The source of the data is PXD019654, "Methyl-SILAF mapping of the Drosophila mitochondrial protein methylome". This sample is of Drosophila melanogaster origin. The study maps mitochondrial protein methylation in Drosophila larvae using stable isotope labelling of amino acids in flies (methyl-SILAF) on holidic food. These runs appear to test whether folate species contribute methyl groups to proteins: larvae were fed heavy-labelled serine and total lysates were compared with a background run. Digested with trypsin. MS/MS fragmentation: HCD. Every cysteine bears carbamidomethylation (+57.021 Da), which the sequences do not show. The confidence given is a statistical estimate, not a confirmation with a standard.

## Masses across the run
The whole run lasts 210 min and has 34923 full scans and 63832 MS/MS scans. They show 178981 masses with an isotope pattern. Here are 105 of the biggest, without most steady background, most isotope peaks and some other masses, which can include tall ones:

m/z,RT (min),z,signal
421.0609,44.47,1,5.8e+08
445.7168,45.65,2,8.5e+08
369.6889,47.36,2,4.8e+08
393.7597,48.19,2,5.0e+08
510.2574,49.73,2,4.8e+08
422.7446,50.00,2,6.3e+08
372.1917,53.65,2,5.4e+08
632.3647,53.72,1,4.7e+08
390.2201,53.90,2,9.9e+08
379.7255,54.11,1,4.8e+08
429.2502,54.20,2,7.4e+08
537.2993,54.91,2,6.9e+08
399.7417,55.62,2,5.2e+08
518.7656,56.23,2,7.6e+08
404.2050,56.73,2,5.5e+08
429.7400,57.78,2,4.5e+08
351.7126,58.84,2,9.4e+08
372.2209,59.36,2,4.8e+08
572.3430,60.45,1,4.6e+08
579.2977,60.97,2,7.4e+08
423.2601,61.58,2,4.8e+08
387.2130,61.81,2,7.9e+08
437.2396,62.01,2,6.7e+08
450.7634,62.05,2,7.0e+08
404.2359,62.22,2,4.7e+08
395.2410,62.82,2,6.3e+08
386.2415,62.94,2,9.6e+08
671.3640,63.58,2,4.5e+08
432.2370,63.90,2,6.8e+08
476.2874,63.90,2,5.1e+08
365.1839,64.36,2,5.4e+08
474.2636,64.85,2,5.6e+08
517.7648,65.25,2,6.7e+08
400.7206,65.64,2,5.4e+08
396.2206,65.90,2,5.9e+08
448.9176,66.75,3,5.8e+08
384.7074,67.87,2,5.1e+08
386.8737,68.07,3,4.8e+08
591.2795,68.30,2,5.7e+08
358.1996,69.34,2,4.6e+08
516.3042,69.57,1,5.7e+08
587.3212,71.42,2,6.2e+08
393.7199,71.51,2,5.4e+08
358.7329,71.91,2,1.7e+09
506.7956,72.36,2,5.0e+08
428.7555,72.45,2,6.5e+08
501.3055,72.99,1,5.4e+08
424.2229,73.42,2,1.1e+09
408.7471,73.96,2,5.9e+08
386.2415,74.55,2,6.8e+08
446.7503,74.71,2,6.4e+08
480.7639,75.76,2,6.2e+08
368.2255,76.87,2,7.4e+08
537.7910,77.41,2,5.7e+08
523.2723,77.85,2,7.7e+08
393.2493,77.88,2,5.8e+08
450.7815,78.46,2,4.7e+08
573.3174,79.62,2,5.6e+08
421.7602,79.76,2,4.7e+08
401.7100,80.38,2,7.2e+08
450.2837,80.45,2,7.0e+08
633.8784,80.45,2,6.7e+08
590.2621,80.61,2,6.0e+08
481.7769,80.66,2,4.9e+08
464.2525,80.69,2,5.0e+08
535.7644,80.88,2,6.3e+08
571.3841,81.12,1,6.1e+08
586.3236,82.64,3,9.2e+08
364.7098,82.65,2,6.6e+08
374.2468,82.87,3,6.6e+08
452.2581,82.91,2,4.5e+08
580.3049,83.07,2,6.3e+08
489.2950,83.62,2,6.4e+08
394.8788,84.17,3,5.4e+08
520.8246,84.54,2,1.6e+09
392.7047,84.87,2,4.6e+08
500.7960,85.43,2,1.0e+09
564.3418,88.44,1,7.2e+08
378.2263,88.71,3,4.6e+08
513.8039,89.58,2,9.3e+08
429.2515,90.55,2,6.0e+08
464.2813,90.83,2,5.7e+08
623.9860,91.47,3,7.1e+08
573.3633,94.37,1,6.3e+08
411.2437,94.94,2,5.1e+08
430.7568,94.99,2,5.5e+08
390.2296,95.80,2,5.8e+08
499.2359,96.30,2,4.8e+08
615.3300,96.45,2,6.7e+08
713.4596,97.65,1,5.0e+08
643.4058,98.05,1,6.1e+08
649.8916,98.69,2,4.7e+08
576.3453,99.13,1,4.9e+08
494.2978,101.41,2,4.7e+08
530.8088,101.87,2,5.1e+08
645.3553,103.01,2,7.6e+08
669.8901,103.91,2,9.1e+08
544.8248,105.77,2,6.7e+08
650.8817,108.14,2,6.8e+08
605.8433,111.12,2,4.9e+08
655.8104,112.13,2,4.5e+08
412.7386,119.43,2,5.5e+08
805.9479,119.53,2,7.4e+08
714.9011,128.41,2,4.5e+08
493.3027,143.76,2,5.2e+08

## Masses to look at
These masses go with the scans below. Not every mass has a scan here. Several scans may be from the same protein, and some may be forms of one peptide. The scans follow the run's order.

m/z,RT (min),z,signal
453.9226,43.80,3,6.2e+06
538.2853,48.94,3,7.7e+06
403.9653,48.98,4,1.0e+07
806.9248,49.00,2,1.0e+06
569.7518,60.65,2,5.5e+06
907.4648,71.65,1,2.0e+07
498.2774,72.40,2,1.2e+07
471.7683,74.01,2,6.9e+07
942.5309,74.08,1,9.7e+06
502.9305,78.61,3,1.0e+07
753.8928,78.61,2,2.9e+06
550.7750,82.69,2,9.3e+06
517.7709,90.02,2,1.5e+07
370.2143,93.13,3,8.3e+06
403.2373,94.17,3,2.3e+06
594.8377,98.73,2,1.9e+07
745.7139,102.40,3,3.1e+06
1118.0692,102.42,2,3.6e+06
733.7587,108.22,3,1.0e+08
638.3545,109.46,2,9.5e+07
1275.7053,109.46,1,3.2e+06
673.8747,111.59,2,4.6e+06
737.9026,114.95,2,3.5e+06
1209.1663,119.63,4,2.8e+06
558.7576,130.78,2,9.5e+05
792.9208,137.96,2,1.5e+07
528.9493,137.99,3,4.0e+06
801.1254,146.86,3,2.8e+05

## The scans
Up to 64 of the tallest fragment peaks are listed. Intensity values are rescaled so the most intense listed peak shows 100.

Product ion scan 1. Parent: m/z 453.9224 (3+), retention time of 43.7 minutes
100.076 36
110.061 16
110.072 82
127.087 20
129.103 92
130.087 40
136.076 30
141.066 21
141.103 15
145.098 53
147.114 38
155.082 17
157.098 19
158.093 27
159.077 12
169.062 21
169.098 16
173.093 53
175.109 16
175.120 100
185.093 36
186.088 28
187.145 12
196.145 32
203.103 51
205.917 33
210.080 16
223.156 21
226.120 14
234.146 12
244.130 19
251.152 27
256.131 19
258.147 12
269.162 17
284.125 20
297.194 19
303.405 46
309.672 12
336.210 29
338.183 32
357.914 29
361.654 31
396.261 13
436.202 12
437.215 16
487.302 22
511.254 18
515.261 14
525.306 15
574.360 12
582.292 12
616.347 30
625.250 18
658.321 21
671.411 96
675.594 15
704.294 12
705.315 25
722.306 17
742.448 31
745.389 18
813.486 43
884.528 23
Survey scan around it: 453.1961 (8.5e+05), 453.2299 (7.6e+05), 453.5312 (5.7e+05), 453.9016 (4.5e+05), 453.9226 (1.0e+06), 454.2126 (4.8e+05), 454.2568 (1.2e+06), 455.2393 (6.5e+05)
Peak assignments:
y1-H2O 129.103
y1-NH3 130.087
a2 145.098
y1 147.114
b2-H2O 155.082
b2 173.093
internal-TAA-H2O 226.120
internal-TAA 244.130
b3-H2O 256.131
y2-H2O 258.147
internal-PAK 297.194
y6²⁺ 336.210
internal-PAKV 396.261
internal-PAKVE 525.306
y5 574.360
y6 671.411
y7 742.448
y8 813.486
y9 884.528
Putative peptide: ATTTTAAAPAKVEK
Estimated confidence: 0.99
Next best: none close
Protein: Single-stranded DNA-binding protein, mitochondrial (mtSSB, P54622)

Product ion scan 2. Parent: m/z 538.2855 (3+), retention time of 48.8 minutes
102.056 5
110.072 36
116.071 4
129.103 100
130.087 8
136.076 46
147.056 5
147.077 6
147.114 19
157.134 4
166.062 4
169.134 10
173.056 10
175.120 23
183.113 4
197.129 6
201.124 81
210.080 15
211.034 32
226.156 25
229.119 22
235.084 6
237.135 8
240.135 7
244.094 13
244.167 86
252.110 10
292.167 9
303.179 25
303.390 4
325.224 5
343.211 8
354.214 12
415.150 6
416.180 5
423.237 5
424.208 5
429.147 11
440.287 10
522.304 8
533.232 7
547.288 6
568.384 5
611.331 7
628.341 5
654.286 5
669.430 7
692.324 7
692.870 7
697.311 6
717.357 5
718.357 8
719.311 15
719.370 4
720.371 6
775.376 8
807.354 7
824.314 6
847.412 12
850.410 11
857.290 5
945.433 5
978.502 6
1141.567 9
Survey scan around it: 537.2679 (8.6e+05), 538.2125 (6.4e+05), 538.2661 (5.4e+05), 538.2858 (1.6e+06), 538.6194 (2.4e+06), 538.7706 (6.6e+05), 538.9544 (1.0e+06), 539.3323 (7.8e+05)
Peak assignments:
H immonium 110.072
y1-H2O 129.103
y1-NH3 130.087
Y immonium 136.076
y1 147.114
internal-PV-CO 169.134
internal-GD 173.056
internal-PV 197.129
a2 201.124
y2-H2O 226.156
b2 229.119
y2 244.167
internal-YK 292.167
y3-H2O 325.224
internal-KGDD 416.180
y4 440.287
y10²⁺ 547.288
y5 568.384
y11²⁺ 611.331
y6 669.430
b6 692.324
y12²⁺ 692.870
b7 807.354
Putative peptide: DLYKGDDHTKPVPK
Estimated confidence: 0.99
Next best: none close
Protein: Citrate transport protein (sea, Q7KSQ0)

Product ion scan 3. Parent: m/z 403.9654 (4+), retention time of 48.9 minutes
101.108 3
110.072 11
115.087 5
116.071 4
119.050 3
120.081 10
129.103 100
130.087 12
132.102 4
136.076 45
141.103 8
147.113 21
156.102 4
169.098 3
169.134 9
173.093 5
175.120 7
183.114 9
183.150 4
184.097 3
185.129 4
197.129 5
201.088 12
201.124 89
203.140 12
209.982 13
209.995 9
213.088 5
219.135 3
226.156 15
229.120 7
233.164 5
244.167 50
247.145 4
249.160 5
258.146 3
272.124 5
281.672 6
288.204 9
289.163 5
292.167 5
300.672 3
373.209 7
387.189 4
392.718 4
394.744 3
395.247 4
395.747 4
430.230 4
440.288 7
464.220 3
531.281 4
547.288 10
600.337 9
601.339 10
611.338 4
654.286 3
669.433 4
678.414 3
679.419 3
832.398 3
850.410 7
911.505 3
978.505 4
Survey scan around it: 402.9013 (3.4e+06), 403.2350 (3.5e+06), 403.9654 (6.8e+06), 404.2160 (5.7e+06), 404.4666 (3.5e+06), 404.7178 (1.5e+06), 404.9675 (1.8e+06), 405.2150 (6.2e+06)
Same neutral mass as scan 2, in a different charge state and at about the same time. Recurring here: scan 2's b2, y1, y2, y4, y6, y10²⁺ and y11²⁺.
Peak assignments:
K immonium 101.108
H immonium 110.072
y1-H2O 129.103
y1-NH3 130.087
Y immonium 136.076
y1 147.113
internal-PV-CO 169.134
internal-PV 197.129
a2 201.124
y2-H2O 226.156
b2 229.120
y2 244.167
internal-YK 292.167
y7-H2O²⁺ 394.744
y4 440.288
y10²⁺ 547.288
y11²⁺ 611.338
y6 669.433
Putative peptide: DLYKGDDHTKPVPK
Estimated confidence: 0.99
Next best: none close
Protein: Citrate transport protein (sea, Q7KSQ0)

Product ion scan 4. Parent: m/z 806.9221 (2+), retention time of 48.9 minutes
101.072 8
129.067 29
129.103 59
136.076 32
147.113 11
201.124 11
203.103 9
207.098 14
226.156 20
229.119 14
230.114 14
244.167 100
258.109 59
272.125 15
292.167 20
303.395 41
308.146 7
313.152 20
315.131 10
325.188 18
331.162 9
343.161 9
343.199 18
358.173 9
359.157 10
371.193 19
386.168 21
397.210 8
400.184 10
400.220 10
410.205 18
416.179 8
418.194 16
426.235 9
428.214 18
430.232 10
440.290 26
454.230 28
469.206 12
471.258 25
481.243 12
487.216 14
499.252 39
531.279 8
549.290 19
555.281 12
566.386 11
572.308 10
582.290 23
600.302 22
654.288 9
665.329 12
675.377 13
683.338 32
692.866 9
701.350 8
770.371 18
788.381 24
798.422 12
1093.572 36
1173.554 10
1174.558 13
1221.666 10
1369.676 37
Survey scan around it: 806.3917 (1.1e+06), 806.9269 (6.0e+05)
Same neutral mass as scan 3, at another charge and at about the same time. Recurring here: that scan's b2, y1, y2 and y4.
Peak assignments:
y1-H2O 129.103
Y immonium 136.076
y1 147.113
a2 201.124
y2-H2O 226.156
b2 229.119
y2 244.167
internal-KGDD 416.179
y4 440.290
y12²⁺ 692.866
y10 1093.572
b10 1173.554
b10 M+1 1174.558
y11 1221.666
b12 1369.676
Putative peptide: DLYKGDDHTKPVPK
Estimated confidence: 0.90
Next best: none close
Protein: Citrate transport protein (sea, Q7KSQ0)

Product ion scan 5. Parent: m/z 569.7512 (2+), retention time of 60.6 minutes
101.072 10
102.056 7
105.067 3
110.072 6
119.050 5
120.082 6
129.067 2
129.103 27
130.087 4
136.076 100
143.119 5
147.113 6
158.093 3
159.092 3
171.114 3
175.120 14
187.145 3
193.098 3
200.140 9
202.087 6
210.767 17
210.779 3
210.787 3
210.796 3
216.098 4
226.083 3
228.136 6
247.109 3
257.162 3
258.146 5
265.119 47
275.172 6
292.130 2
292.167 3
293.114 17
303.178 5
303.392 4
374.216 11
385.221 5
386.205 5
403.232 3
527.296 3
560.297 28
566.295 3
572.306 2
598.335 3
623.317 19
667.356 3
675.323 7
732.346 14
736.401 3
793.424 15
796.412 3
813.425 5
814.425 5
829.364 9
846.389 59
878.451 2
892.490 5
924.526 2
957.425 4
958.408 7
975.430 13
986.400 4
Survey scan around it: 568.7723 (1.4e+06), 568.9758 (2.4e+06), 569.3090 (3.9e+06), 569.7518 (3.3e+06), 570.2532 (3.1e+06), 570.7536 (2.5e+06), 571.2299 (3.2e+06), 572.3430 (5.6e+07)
Peak assignments:
Q immonium 101.072
E immonium 102.056
Y immonium 136.076
y1-NH3 158.093
W immonium 159.092
y1 175.120
a2 265.119
b2 293.114
y2 303.178
y3 374.216
y4 560.297
y5 675.323
y6 732.346
y7-NH3 829.364
y7 846.389
y8-H2O 957.425
y8-NH3 958.408
y8 975.430
Putative peptide: YENGDWAQR
Estimated confidence: 0.99
Next best: none close
Protein: Single-stranded DNA-binding protein, mitochondrial (mtSSB, P54622)
Further peaks fit a co-eluting peptide: AKVNNASQVGLGYQQK, 3+, precursor 568.98. Ions: y1 147.113, b2 200.140, y2 275.172, y3 403.232, b5 527.296, y4 566.295, b6 598.335, y5 623.317, y6 736.401, y7 793.424, b8 813.425, y8 892.490

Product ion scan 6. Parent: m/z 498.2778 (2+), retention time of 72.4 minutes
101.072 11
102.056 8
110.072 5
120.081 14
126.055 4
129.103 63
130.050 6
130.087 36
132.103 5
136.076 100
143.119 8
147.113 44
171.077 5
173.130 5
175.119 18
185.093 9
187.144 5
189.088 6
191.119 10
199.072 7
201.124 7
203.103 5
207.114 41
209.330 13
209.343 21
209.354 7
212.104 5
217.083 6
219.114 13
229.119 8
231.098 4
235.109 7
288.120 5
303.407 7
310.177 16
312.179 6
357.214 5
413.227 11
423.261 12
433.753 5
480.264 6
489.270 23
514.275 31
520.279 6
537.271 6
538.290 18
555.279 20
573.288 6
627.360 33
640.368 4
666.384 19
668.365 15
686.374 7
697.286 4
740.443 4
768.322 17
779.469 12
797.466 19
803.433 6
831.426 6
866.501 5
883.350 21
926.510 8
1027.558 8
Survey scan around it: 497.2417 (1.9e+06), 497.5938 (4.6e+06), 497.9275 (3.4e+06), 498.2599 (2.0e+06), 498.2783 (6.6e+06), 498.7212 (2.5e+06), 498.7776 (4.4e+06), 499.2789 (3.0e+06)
Peak assignments:
a1 102.056
y1-H2O 129.103
y1-NH3 130.087
Y immonium 136.076
y1 147.113
internal-SL-CO 173.130
a2 189.088
b2-H2O 199.072
internal-SL 201.124
b2 217.083
internal-DL 229.119
y2 310.177
internal-LKD 357.214
y3 423.261
y7²⁺ 433.753
precursor-H2O²⁺ 489.270
y4-H2O 520.279
y4 538.290
b5-H2O 555.279
b5 573.288
y5 666.384
b6-H2O 668.365
b6 686.374
y6 779.469
b7-H2O 831.426
y7 866.501
Putative peptide: ESLKDLYK
Estimated confidence: 0.99
Next best: none close
Protein: Citrate transport protein (sea, Q7KSQ0)

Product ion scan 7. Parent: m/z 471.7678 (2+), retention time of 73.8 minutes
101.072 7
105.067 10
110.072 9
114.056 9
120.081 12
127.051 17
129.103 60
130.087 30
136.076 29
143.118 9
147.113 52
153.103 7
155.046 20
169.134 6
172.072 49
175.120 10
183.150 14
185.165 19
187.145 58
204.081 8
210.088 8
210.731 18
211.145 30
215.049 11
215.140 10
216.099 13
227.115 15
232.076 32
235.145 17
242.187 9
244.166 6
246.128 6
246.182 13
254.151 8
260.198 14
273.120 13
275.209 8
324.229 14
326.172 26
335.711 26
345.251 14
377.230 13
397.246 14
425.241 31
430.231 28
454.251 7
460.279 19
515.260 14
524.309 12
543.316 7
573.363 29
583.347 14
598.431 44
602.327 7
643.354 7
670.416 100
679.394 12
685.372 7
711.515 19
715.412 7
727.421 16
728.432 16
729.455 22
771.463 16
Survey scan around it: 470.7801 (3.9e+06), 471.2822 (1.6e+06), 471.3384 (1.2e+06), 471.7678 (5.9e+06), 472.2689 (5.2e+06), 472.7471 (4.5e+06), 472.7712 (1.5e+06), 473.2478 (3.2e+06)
Peak assignments:
y1-H2O 129.103
y1-NH3 130.087
y1 147.113
b2-NH3 155.046
b2 172.072
y2 246.182
b3 273.120
internal-PLD 326.172
y6²⁺ 335.711
y3 345.251
y7-H2O²⁺ 377.230
internal-PLDV 425.241
y4 460.279
internal-PLDVV 524.309
y5 573.363
y6 670.416
y7 771.463
Putative peptide: GNTPLDVVK
Estimated confidence: 0.99
Next best: none close
Protein: Citrate transport protein (sea, Q7KSQ0)

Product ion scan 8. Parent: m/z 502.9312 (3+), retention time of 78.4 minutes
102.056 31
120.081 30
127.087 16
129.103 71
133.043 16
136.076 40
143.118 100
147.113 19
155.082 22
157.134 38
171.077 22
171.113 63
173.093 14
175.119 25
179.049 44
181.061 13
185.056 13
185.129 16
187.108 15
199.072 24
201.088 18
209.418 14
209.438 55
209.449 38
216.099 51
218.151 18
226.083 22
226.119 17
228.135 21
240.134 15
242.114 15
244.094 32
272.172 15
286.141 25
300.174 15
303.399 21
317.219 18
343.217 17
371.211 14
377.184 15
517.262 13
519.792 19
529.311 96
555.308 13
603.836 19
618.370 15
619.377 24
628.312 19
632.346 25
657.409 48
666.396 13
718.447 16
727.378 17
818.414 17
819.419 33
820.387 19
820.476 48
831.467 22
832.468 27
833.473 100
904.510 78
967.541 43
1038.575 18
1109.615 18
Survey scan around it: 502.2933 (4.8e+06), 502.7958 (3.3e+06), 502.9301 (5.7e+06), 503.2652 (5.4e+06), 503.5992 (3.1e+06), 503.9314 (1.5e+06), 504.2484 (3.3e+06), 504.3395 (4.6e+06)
Peak assignments:
E immonium 102.056
F immonium 120.081
Y immonium 136.076
y1 175.119
a2 216.099
b2-H2O 226.083
internal-GPA 226.119
y4-NH3²⁺ 228.135
internal-PAA 240.134
b2 244.094
y2 272.172
y9²⁺ 519.792
y5 529.311
y10²⁺ 555.308
y11²⁺ 603.836
y12²⁺ 632.346
y6 657.409
y7 820.476
y8 967.541
y9 1038.575
y10 1109.615
Putative peptide: NEGPAAFYKGTVPR
Estimated confidence: 0.99
Next best: none close
Protein: Citrate transport protein (sea, Q7KSQ0)

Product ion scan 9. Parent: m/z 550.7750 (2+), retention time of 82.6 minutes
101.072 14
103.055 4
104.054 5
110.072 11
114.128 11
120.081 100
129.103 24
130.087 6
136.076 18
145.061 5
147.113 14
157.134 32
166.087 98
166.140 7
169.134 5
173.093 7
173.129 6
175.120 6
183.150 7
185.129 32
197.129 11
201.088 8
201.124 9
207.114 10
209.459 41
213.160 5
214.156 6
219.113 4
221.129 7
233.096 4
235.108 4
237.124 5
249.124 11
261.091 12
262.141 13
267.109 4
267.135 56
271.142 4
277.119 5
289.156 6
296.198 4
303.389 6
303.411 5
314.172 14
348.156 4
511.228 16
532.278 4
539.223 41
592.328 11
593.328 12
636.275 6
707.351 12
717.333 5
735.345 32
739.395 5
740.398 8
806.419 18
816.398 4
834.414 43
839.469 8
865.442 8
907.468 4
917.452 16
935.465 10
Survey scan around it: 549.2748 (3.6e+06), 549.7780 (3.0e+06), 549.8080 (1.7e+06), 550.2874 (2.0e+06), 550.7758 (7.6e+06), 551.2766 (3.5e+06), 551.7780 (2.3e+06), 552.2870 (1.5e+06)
Peak assignments:
Q immonium 101.072
H immonium 110.072
F immonium 120.081
b2 145.061
y1 166.087
internal-PV-CO 169.134
internal-VT-CO 173.129
internal-PV 197.129
internal-VT 201.124
y2-H2O 249.124
internal-EH 267.109
y2 267.135
internal-PVV 296.198
a5 511.228
b5 539.223
b6 636.275
a7 707.351
b7-H2O 717.333
b7 735.345
a8 806.419
b8-H2O 816.398
b8 834.414
a9 907.468
b9-H2O 917.452
b9 935.465
Putative peptide: GSQEHPVVTF
Estimated confidence: 0.99
Next best: none close
Protein: Single-stranded DNA-binding protein, mitochondrial (mtSSB, P54622)

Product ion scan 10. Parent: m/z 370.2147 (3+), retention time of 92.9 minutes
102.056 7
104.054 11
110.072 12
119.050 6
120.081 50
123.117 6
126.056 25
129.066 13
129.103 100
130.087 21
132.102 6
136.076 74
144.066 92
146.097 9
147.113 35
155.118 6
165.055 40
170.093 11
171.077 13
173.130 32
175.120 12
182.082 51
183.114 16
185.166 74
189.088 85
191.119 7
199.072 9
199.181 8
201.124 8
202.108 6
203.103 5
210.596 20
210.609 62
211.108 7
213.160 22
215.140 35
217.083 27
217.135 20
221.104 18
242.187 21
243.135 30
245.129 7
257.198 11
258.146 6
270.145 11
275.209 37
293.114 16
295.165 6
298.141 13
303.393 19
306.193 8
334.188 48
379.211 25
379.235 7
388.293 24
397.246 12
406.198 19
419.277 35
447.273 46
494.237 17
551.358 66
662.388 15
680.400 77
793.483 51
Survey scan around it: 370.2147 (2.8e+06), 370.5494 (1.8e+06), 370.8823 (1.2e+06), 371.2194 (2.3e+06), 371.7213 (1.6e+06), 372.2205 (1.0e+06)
Peak assignments:
E immonium 102.056
y1-H2O 129.103
y1-NH3 130.087
Y immonium 136.076
y1 147.113
a2 189.088
b2-H2O 199.072
b2 217.083
y2-H2O 257.198
y2 275.209
b3-H2O 298.141
y3 388.293
y6²⁺ 397.246
internal-LEY 406.198
y4 551.358
y5-H2O 662.388
y5 680.400
y6 793.483
Putative peptide: DTVLEYLKK
Estimated confidence: 0.99
Next best: none close
Protein: Single-stranded DNA-binding protein, mitochondrial (mtSSB, P54622)

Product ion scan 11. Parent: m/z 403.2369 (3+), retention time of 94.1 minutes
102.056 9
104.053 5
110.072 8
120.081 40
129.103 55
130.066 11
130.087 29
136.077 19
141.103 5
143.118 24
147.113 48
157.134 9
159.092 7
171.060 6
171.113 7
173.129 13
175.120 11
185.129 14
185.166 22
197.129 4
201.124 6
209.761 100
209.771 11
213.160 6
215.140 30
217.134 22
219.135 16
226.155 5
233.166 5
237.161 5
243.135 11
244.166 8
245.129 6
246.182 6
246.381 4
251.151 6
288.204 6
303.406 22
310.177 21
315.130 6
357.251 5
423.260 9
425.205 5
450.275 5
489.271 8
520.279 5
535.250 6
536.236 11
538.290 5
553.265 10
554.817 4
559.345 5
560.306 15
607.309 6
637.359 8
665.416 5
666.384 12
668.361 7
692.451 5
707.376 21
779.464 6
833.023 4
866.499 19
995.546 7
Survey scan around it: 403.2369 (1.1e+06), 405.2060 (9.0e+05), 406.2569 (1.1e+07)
Compared with scan 6, this peptide measures about 212.15 Da heavier. Shared peaks include scan 6's y1, y2, y3, y4, y5, y6 and y7.
Peak assignments:
E immonium 102.056
y1-H2O 129.103
y1-NH3 130.087
Y immonium 136.077
y1 147.113
a2 185.166
b2 213.160
y2 310.177
y3 423.260
y8-H2O²⁺ 489.271
y4-H2O 520.279
y4 538.290
y9²⁺ 554.817
y5 666.384
y6 779.464
y7 866.499
y8 995.546
Putative peptide: VLESLKDLYK
Estimated confidence: 0.99
Next best: none close
Protein: Citrate transport protein (sea, Q7KSQ0)

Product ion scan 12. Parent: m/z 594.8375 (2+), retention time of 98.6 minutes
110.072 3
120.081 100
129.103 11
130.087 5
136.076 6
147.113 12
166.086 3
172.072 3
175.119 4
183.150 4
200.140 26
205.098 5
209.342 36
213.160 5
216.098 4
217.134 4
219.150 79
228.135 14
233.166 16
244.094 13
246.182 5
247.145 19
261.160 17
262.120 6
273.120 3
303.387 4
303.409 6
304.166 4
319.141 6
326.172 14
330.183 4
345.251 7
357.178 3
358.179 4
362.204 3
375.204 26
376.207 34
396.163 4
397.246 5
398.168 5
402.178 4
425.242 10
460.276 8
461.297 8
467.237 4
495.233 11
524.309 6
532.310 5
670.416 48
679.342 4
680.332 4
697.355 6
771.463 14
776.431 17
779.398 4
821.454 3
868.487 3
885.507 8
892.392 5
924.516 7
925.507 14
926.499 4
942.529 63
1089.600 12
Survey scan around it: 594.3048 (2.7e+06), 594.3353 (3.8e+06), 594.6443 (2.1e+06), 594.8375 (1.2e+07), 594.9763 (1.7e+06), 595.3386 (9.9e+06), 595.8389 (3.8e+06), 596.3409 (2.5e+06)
Against scan 7, this peptide measures about 246.14 Da heavier. Shared peaks include that scan's y1, y2, y3, y4, y6 and y7.
Peak assignments:
F immonium 120.081
y1-H2O 129.103
y1-NH3 130.087
y1 147.113
internal-GN 172.072
internal-FG 205.098
internal-NT 216.098
a2 219.150
y2 246.182
b2 247.145
internal-GNT 273.120
b3 304.166
internal-FGN 319.141
internal-PLD 326.172
y3 345.251
internal-PLDV 425.242
y4 460.276
internal-PLDVV 524.309
y6 670.416
y7 771.463
y8-NH3 868.487
y8 885.507
y9-H2O 924.516
y9-NH3 925.507
y9 942.529
y10 1089.600
Putative peptide: VFGNTPLDVVK
Estimated confidence: 0.99
Next best: none close
Protein: Citrate transport protein (sea, Q7KSQ0)

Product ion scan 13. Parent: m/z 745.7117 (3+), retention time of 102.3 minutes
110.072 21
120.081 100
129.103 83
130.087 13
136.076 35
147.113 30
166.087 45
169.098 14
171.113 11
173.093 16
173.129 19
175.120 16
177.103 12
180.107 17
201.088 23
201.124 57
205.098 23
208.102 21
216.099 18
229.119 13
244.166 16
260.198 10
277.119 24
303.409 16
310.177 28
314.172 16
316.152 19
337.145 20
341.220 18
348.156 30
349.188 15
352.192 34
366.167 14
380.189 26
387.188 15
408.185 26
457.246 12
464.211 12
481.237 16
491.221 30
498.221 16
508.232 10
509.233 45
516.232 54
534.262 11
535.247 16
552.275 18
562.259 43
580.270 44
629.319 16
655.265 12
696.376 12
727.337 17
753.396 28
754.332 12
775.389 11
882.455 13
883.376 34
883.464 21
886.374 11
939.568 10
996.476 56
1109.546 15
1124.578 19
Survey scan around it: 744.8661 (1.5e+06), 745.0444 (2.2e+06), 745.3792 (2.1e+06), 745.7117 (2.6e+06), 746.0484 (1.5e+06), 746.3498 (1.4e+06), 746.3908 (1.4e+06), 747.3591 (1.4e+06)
Peak assignments:
H immonium 110.072
F immonium 120.081
y1-H2O 129.103
y1-NH3 130.087
Y immonium 136.076
y1 147.113
b2 216.099
y2 310.177
y3 457.246
b6 655.265
y6 696.376
y7 753.396
b7 754.332
b8 883.376
b10 1109.546
y10 1124.578
Putative peptide: NTAHCAVEILKNEGPAAFYK with an M+2 precursor
Estimated confidence: 0.99
Next best: none close
Protein: Citrate transport protein (sea, Q7KSQ0)

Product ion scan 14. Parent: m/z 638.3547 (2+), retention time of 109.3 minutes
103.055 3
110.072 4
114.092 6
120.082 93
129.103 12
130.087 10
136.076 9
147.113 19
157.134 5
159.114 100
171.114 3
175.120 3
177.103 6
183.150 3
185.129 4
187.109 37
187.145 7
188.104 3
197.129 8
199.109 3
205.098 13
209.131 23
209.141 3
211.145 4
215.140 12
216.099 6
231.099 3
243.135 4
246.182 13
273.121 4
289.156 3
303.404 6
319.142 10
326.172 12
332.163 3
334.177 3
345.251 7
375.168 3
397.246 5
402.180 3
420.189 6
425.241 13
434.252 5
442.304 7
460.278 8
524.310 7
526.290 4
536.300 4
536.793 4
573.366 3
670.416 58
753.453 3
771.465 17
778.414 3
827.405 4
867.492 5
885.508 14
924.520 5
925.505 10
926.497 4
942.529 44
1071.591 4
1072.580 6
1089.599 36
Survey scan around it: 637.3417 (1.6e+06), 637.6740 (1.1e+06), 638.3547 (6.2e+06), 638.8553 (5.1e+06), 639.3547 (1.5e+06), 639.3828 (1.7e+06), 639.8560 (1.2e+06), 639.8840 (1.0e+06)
Against scan 12, this peptide measures about 87.03 Da heavier. Recurring here: scan 12's y2, y3, y4, y6, y7, y8, y9 and y10. Shifted by that mass: that scan's b2 to 334.177 (b3 here).
Peak assignments:
F immonium 120.082
y1-H2O 129.103
y1-NH3 130.087
y1 147.113
a2 159.114
internal-TP-CO 171.114
internal-FG-CO 177.103
internal-PL-CO 183.150
b2 187.109
internal-NT-CO 188.104
internal-TP 199.109
internal-FG 205.098
internal-PL 211.145
internal-NT 216.099
y2 246.182
internal-GNT 273.121
internal-FGN 319.142
internal-PLD 326.172
b3 334.177
y3 345.251
internal-FGNT 420.189
internal-PLDV 425.241
y8-H2O²⁺ 434.252
y4 460.278
internal-PLDVV 524.310
y10-H2O²⁺ 536.300
y10-NH3²⁺ 536.793
y5 573.366
y6 670.416
y7-H2O 753.453
y7 771.465
y8-H2O 867.492
y8 885.508
y9-H2O 924.520
y9-NH3 925.505
y9 942.529
y10-H2O 1071.591
y10-NH3 1072.580
y10 1089.599
Putative peptide: SVFGNTPLDVVK
Estimated confidence: 0.99
Next best: none close
Protein: Citrate transport protein (sea, Q7KSQ0)

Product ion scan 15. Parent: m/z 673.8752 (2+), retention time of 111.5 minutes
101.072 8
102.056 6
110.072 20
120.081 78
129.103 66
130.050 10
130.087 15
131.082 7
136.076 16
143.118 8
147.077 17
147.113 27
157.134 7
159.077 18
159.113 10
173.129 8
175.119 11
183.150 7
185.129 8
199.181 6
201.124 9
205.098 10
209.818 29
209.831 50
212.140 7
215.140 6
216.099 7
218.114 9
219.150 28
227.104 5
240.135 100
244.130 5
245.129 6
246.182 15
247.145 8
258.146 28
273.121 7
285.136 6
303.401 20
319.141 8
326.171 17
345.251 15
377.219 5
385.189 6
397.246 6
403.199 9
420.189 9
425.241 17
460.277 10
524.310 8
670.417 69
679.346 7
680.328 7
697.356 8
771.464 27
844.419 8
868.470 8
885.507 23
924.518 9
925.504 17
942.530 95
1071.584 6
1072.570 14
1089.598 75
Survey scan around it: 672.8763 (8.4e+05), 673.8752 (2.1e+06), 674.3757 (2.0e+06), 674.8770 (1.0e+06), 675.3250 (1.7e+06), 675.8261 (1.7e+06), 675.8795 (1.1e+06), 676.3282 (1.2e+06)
Against scan 14, this peptide measures about 71.04 Da heavier. Recurring here: that scan's y2, y3, y4, y6, y7, y8, y9 and y10. Moved by the same mass: scan 14's b2 to 258.146 (b3 here).
Peak assignments:
F immonium 120.081
y1-H2O 129.103
y1-NH3 130.087
a2 131.082
y1 147.113
b2 159.077
internal-FG 205.098
internal-NT 216.099
internal-VF-CO 219.150
b3-H2O 240.135
y2 246.182
internal-VF 247.145
b3 258.146
internal-GNT 273.121
internal-FGN 319.141
internal-PLD 326.171
y3 345.251
internal-FGNT 420.189
internal-PLDV 425.241
y4 460.277
internal-PLDVV 524.310
y6 670.417
y7 771.464
y8 885.507
y9-H2O 924.518
y9-NH3 925.504
y9 942.530
y10-H2O 1071.584
y10-NH3 1072.570
y10 1089.598
Putative peptide: ASVFGNTPLDVVK
Estimated confidence: 0.99
Next best: none close
Protein: Citrate transport protein (sea, Q7KSQ0)

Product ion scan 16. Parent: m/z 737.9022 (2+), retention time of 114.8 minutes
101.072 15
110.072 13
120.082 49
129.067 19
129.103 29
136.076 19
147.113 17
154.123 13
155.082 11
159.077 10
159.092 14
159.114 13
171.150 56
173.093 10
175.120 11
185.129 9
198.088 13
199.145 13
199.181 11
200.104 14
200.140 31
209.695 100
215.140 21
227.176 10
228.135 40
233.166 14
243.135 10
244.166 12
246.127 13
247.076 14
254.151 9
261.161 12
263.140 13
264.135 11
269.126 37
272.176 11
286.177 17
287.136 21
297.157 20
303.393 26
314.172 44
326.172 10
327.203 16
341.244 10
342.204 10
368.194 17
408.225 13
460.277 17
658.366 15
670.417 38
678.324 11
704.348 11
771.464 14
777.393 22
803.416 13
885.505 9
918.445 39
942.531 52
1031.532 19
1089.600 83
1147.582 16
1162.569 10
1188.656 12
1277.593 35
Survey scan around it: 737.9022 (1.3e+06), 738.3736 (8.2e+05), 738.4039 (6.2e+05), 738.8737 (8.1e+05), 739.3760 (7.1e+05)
Compared with scan 15, the neutral mass is about 128.05 Da heavier. Shared peaks include scan 15's y1, y4, y6, y7, y8, y9 and y10. Shifted by that mass: that scan's b2 to 287.136 (b4 here).
Peak assignments:
a2 101.072
F immonium 120.082
b2 129.067
y1-H2O 129.103
y1 147.113
b3 200.104
b4-H2O 269.126
b4 287.136
internal-DVV 314.172
internal-PLD 326.172
b5-H2O 368.194
y4 460.277
y6 670.417
y7 771.464
y8 885.505
y9 942.531
y10 1089.600
Putative peptide: GAASVFGNTPLDVVK
Estimated confidence: 0.99
Next best: none close
Protein: Citrate transport protein (sea, Q7KSQ0)

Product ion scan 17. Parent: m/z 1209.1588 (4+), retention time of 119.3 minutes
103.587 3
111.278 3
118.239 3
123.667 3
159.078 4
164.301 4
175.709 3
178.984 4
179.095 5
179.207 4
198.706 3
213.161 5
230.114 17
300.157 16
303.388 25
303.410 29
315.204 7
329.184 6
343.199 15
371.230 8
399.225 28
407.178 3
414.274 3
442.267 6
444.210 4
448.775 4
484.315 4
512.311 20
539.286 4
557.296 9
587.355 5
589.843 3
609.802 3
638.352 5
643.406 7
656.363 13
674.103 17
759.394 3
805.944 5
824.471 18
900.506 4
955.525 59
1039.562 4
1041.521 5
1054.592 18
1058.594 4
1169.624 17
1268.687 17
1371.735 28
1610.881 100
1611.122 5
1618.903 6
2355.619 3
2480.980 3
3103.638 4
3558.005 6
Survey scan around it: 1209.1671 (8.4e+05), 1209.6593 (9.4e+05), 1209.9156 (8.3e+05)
Peak assignments: none
Putative peptide: not identified

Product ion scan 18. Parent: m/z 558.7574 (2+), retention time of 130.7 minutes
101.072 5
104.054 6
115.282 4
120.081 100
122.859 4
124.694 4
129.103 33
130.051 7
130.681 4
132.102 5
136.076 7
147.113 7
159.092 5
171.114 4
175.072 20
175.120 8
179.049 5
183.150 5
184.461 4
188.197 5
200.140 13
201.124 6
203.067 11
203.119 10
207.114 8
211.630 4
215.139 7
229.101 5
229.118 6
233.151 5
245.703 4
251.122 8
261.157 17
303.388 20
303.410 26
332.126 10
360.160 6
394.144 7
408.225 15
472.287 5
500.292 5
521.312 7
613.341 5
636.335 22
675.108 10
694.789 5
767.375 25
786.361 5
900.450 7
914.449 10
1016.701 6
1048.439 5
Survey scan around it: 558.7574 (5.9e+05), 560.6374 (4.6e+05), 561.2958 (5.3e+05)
Peak assignments:
M immonium 104.054
F immonium 120.081
y1-H2O 129.103
y1 147.113
a2 175.072
internal-DL-CO 201.124
b2 203.067
internal-DL 229.118
y2 261.157
b3-H2O 332.126
internal-MDL 360.160
internal-FMD 394.144
y3 408.225
y4 521.312
y5 636.335
y6 767.375
y7 914.449
Putative peptide: DSFMDLFNK
Estimated confidence: 0.99
Next best: none close
Protein: Citrate transport protein (sea, Q7KSQ0)

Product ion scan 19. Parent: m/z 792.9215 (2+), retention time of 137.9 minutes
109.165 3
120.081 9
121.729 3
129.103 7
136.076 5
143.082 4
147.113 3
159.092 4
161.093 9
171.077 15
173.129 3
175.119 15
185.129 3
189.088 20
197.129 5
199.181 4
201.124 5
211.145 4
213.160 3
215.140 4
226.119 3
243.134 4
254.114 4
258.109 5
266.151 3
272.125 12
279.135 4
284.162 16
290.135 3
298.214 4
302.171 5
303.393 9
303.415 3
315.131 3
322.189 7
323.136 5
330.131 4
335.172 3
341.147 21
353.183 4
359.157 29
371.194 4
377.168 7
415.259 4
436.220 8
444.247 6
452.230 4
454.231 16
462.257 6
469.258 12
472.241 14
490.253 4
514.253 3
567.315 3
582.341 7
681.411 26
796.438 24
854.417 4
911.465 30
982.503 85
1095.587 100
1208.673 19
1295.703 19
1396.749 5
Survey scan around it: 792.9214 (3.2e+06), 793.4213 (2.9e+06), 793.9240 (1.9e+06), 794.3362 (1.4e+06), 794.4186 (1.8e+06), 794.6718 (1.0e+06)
Peak assignments:
F immonium 120.081
a2 161.093
b2-H2O 171.077
internal-SI-CO 173.129
y1 175.119
internal-IA 185.129
b2 189.088
internal-SI 201.124
internal-VL 213.160
b3-H2O 272.125
internal-TSI-H2O 284.162
b3 290.135
internal-IIA 298.214
internal-TSI 302.171
y2 322.189
internal-DDV 330.131
b4-H2O 359.157
b4 377.168
internal-TSII 415.259
y3-NH3 452.230
a5 462.257
y3 469.258
b5-H2O 472.241
b5 490.253
y4 582.341
y5 681.411
y6 796.438
y7 911.465
y8 982.503
y9 1095.587
y10 1208.673
y11 1295.703
y12 1396.749
Putative peptide: TSTSIIADDVLFFR
Estimated confidence: 0.99
Next best: none close
Protein: Single-stranded DNA-binding protein, mitochondrial (mtSSB, P54622)

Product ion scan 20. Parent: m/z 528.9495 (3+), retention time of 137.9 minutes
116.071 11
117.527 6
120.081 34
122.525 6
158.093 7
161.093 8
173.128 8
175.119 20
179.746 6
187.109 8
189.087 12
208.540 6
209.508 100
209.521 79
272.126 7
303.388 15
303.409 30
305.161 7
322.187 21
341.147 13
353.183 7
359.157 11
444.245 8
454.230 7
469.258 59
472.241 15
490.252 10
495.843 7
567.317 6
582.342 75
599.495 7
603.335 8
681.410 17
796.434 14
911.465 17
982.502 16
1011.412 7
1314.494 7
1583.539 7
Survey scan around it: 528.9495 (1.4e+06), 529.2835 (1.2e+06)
The same neutral mass as scan 19, at another charge and at about the same time. The peaks in common include that scan's y1, y2, y3, y4, y5, y6, y7 and y8.
Peak assignments:
F immonium 120.081
y1-NH3 158.093
a2 161.093
y1 175.119
b2 189.087
b3-H2O 272.126
y2-NH3 305.161
y2 322.187
b4-H2O 359.157
y3 469.258
b5-H2O 472.241
b5 490.252
y4 582.342
b6 603.335
y5 681.410
y6 796.434
y7 911.465
y8 982.502
Putative peptide: TSTSIIADDVLFFR
Estimated confidence: 0.99
Next best: none close
Protein: Single-stranded DNA-binding protein, mitochondrial (mtSSB, P54622)

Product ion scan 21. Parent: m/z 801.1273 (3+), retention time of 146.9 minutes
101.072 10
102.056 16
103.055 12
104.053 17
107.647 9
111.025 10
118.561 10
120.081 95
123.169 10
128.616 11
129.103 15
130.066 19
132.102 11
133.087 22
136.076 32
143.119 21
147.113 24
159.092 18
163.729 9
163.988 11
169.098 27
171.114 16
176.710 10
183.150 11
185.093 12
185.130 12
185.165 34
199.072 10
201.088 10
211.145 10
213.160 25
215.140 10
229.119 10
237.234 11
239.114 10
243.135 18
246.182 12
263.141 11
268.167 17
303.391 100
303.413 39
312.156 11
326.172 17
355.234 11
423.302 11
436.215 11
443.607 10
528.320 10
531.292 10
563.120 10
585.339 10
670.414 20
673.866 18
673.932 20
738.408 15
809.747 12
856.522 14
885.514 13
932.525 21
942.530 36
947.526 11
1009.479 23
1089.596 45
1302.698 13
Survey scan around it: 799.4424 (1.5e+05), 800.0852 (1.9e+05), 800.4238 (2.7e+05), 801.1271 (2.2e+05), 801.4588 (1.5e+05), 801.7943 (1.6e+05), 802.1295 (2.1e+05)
Against scan 16, this peptide measures about 926.57 Da heavier. Shared peaks include that scan's y1, y6, y8, y9 and y10.
Peak assignments:
F immonium 120.081
y1-H2O 129.103
y1 147.113
a2 185.165
b2 213.160
y2 246.182
internal-PLD 326.172
internal-VVGV 355.234
y6 670.414
y13²⁺ 673.866
b9 856.522
y8 885.514
y9 942.530
y10 1089.596
Putative peptide: LVVGVFGAIAGAASVFGNTPLDVVK
Estimated confidence: 0.90
Next best: none close
Protein: Citrate transport protein (sea, Q7KSQ0)

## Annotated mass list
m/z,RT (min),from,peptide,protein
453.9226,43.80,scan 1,ATTTTAAAPAKVEK,mtSSB
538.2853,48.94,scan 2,DLYKGDDHTKPVPK,sea
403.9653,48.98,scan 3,DLYKGDDHTKPVPK,sea
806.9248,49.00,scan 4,DLYKGDDHTKPVPK,sea
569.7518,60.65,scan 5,YENGDWAQR,mtSSB
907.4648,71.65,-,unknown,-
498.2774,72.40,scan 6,ESLKDLYK,sea
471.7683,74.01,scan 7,GNTPLDVVK,sea
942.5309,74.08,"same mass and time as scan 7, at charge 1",GNTPLDVVK,sea
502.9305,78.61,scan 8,NEGPAAFYKGTVPR,sea
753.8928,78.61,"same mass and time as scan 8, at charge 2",NEGPAAFYKGTVPR,sea
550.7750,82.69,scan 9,GSQEHPVVTF,mtSSB
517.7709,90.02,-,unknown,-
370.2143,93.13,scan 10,DTVLEYLKK,mtSSB
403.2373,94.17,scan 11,VLESLKDLYK,sea
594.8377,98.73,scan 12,VFGNTPLDVVK,sea
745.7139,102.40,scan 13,NTAHCAVEILKNEGPAAFYK with an M+2 precursor,sea
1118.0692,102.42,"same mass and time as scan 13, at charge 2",NTAHCAVEILKNEGPAAFYK with an M+2 precursor,sea
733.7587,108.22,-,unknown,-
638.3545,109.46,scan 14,SVFGNTPLDVVK,sea
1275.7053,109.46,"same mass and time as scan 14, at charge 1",SVFGNTPLDVVK,sea
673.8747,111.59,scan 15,ASVFGNTPLDVVK,sea
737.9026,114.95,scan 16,GAASVFGNTPLDVVK,sea
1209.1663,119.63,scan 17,unknown,-
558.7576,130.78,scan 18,DSFMDLFNK,sea
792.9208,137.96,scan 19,TSTSIIADDVLFFR,mtSSB
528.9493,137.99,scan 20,TSTSIIADDVLFFR,mtSSB
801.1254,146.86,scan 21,LVVGVFGAIAGAASVFGNTPLDVVK,sea

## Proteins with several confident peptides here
- Scans 1, 5, 9, 10, 19 and 20: 5 peptides of Single-stranded DNA-binding protein, mitochondrial (mtSSB, P54622). These scans cover residues 23-36, 55-64, 74-82, 97-105 and 129-142 of its 146 residues.
- Scans 2, 3, 4, 6, 7, 8, 11, 12, 13, 14, 15, 16, 18 and 21: 12 peptides of Citrate transport protein (sea, Q7KSQ0). These scans cover residues 209-253, 266-290 and 306-314 of its 317 residues.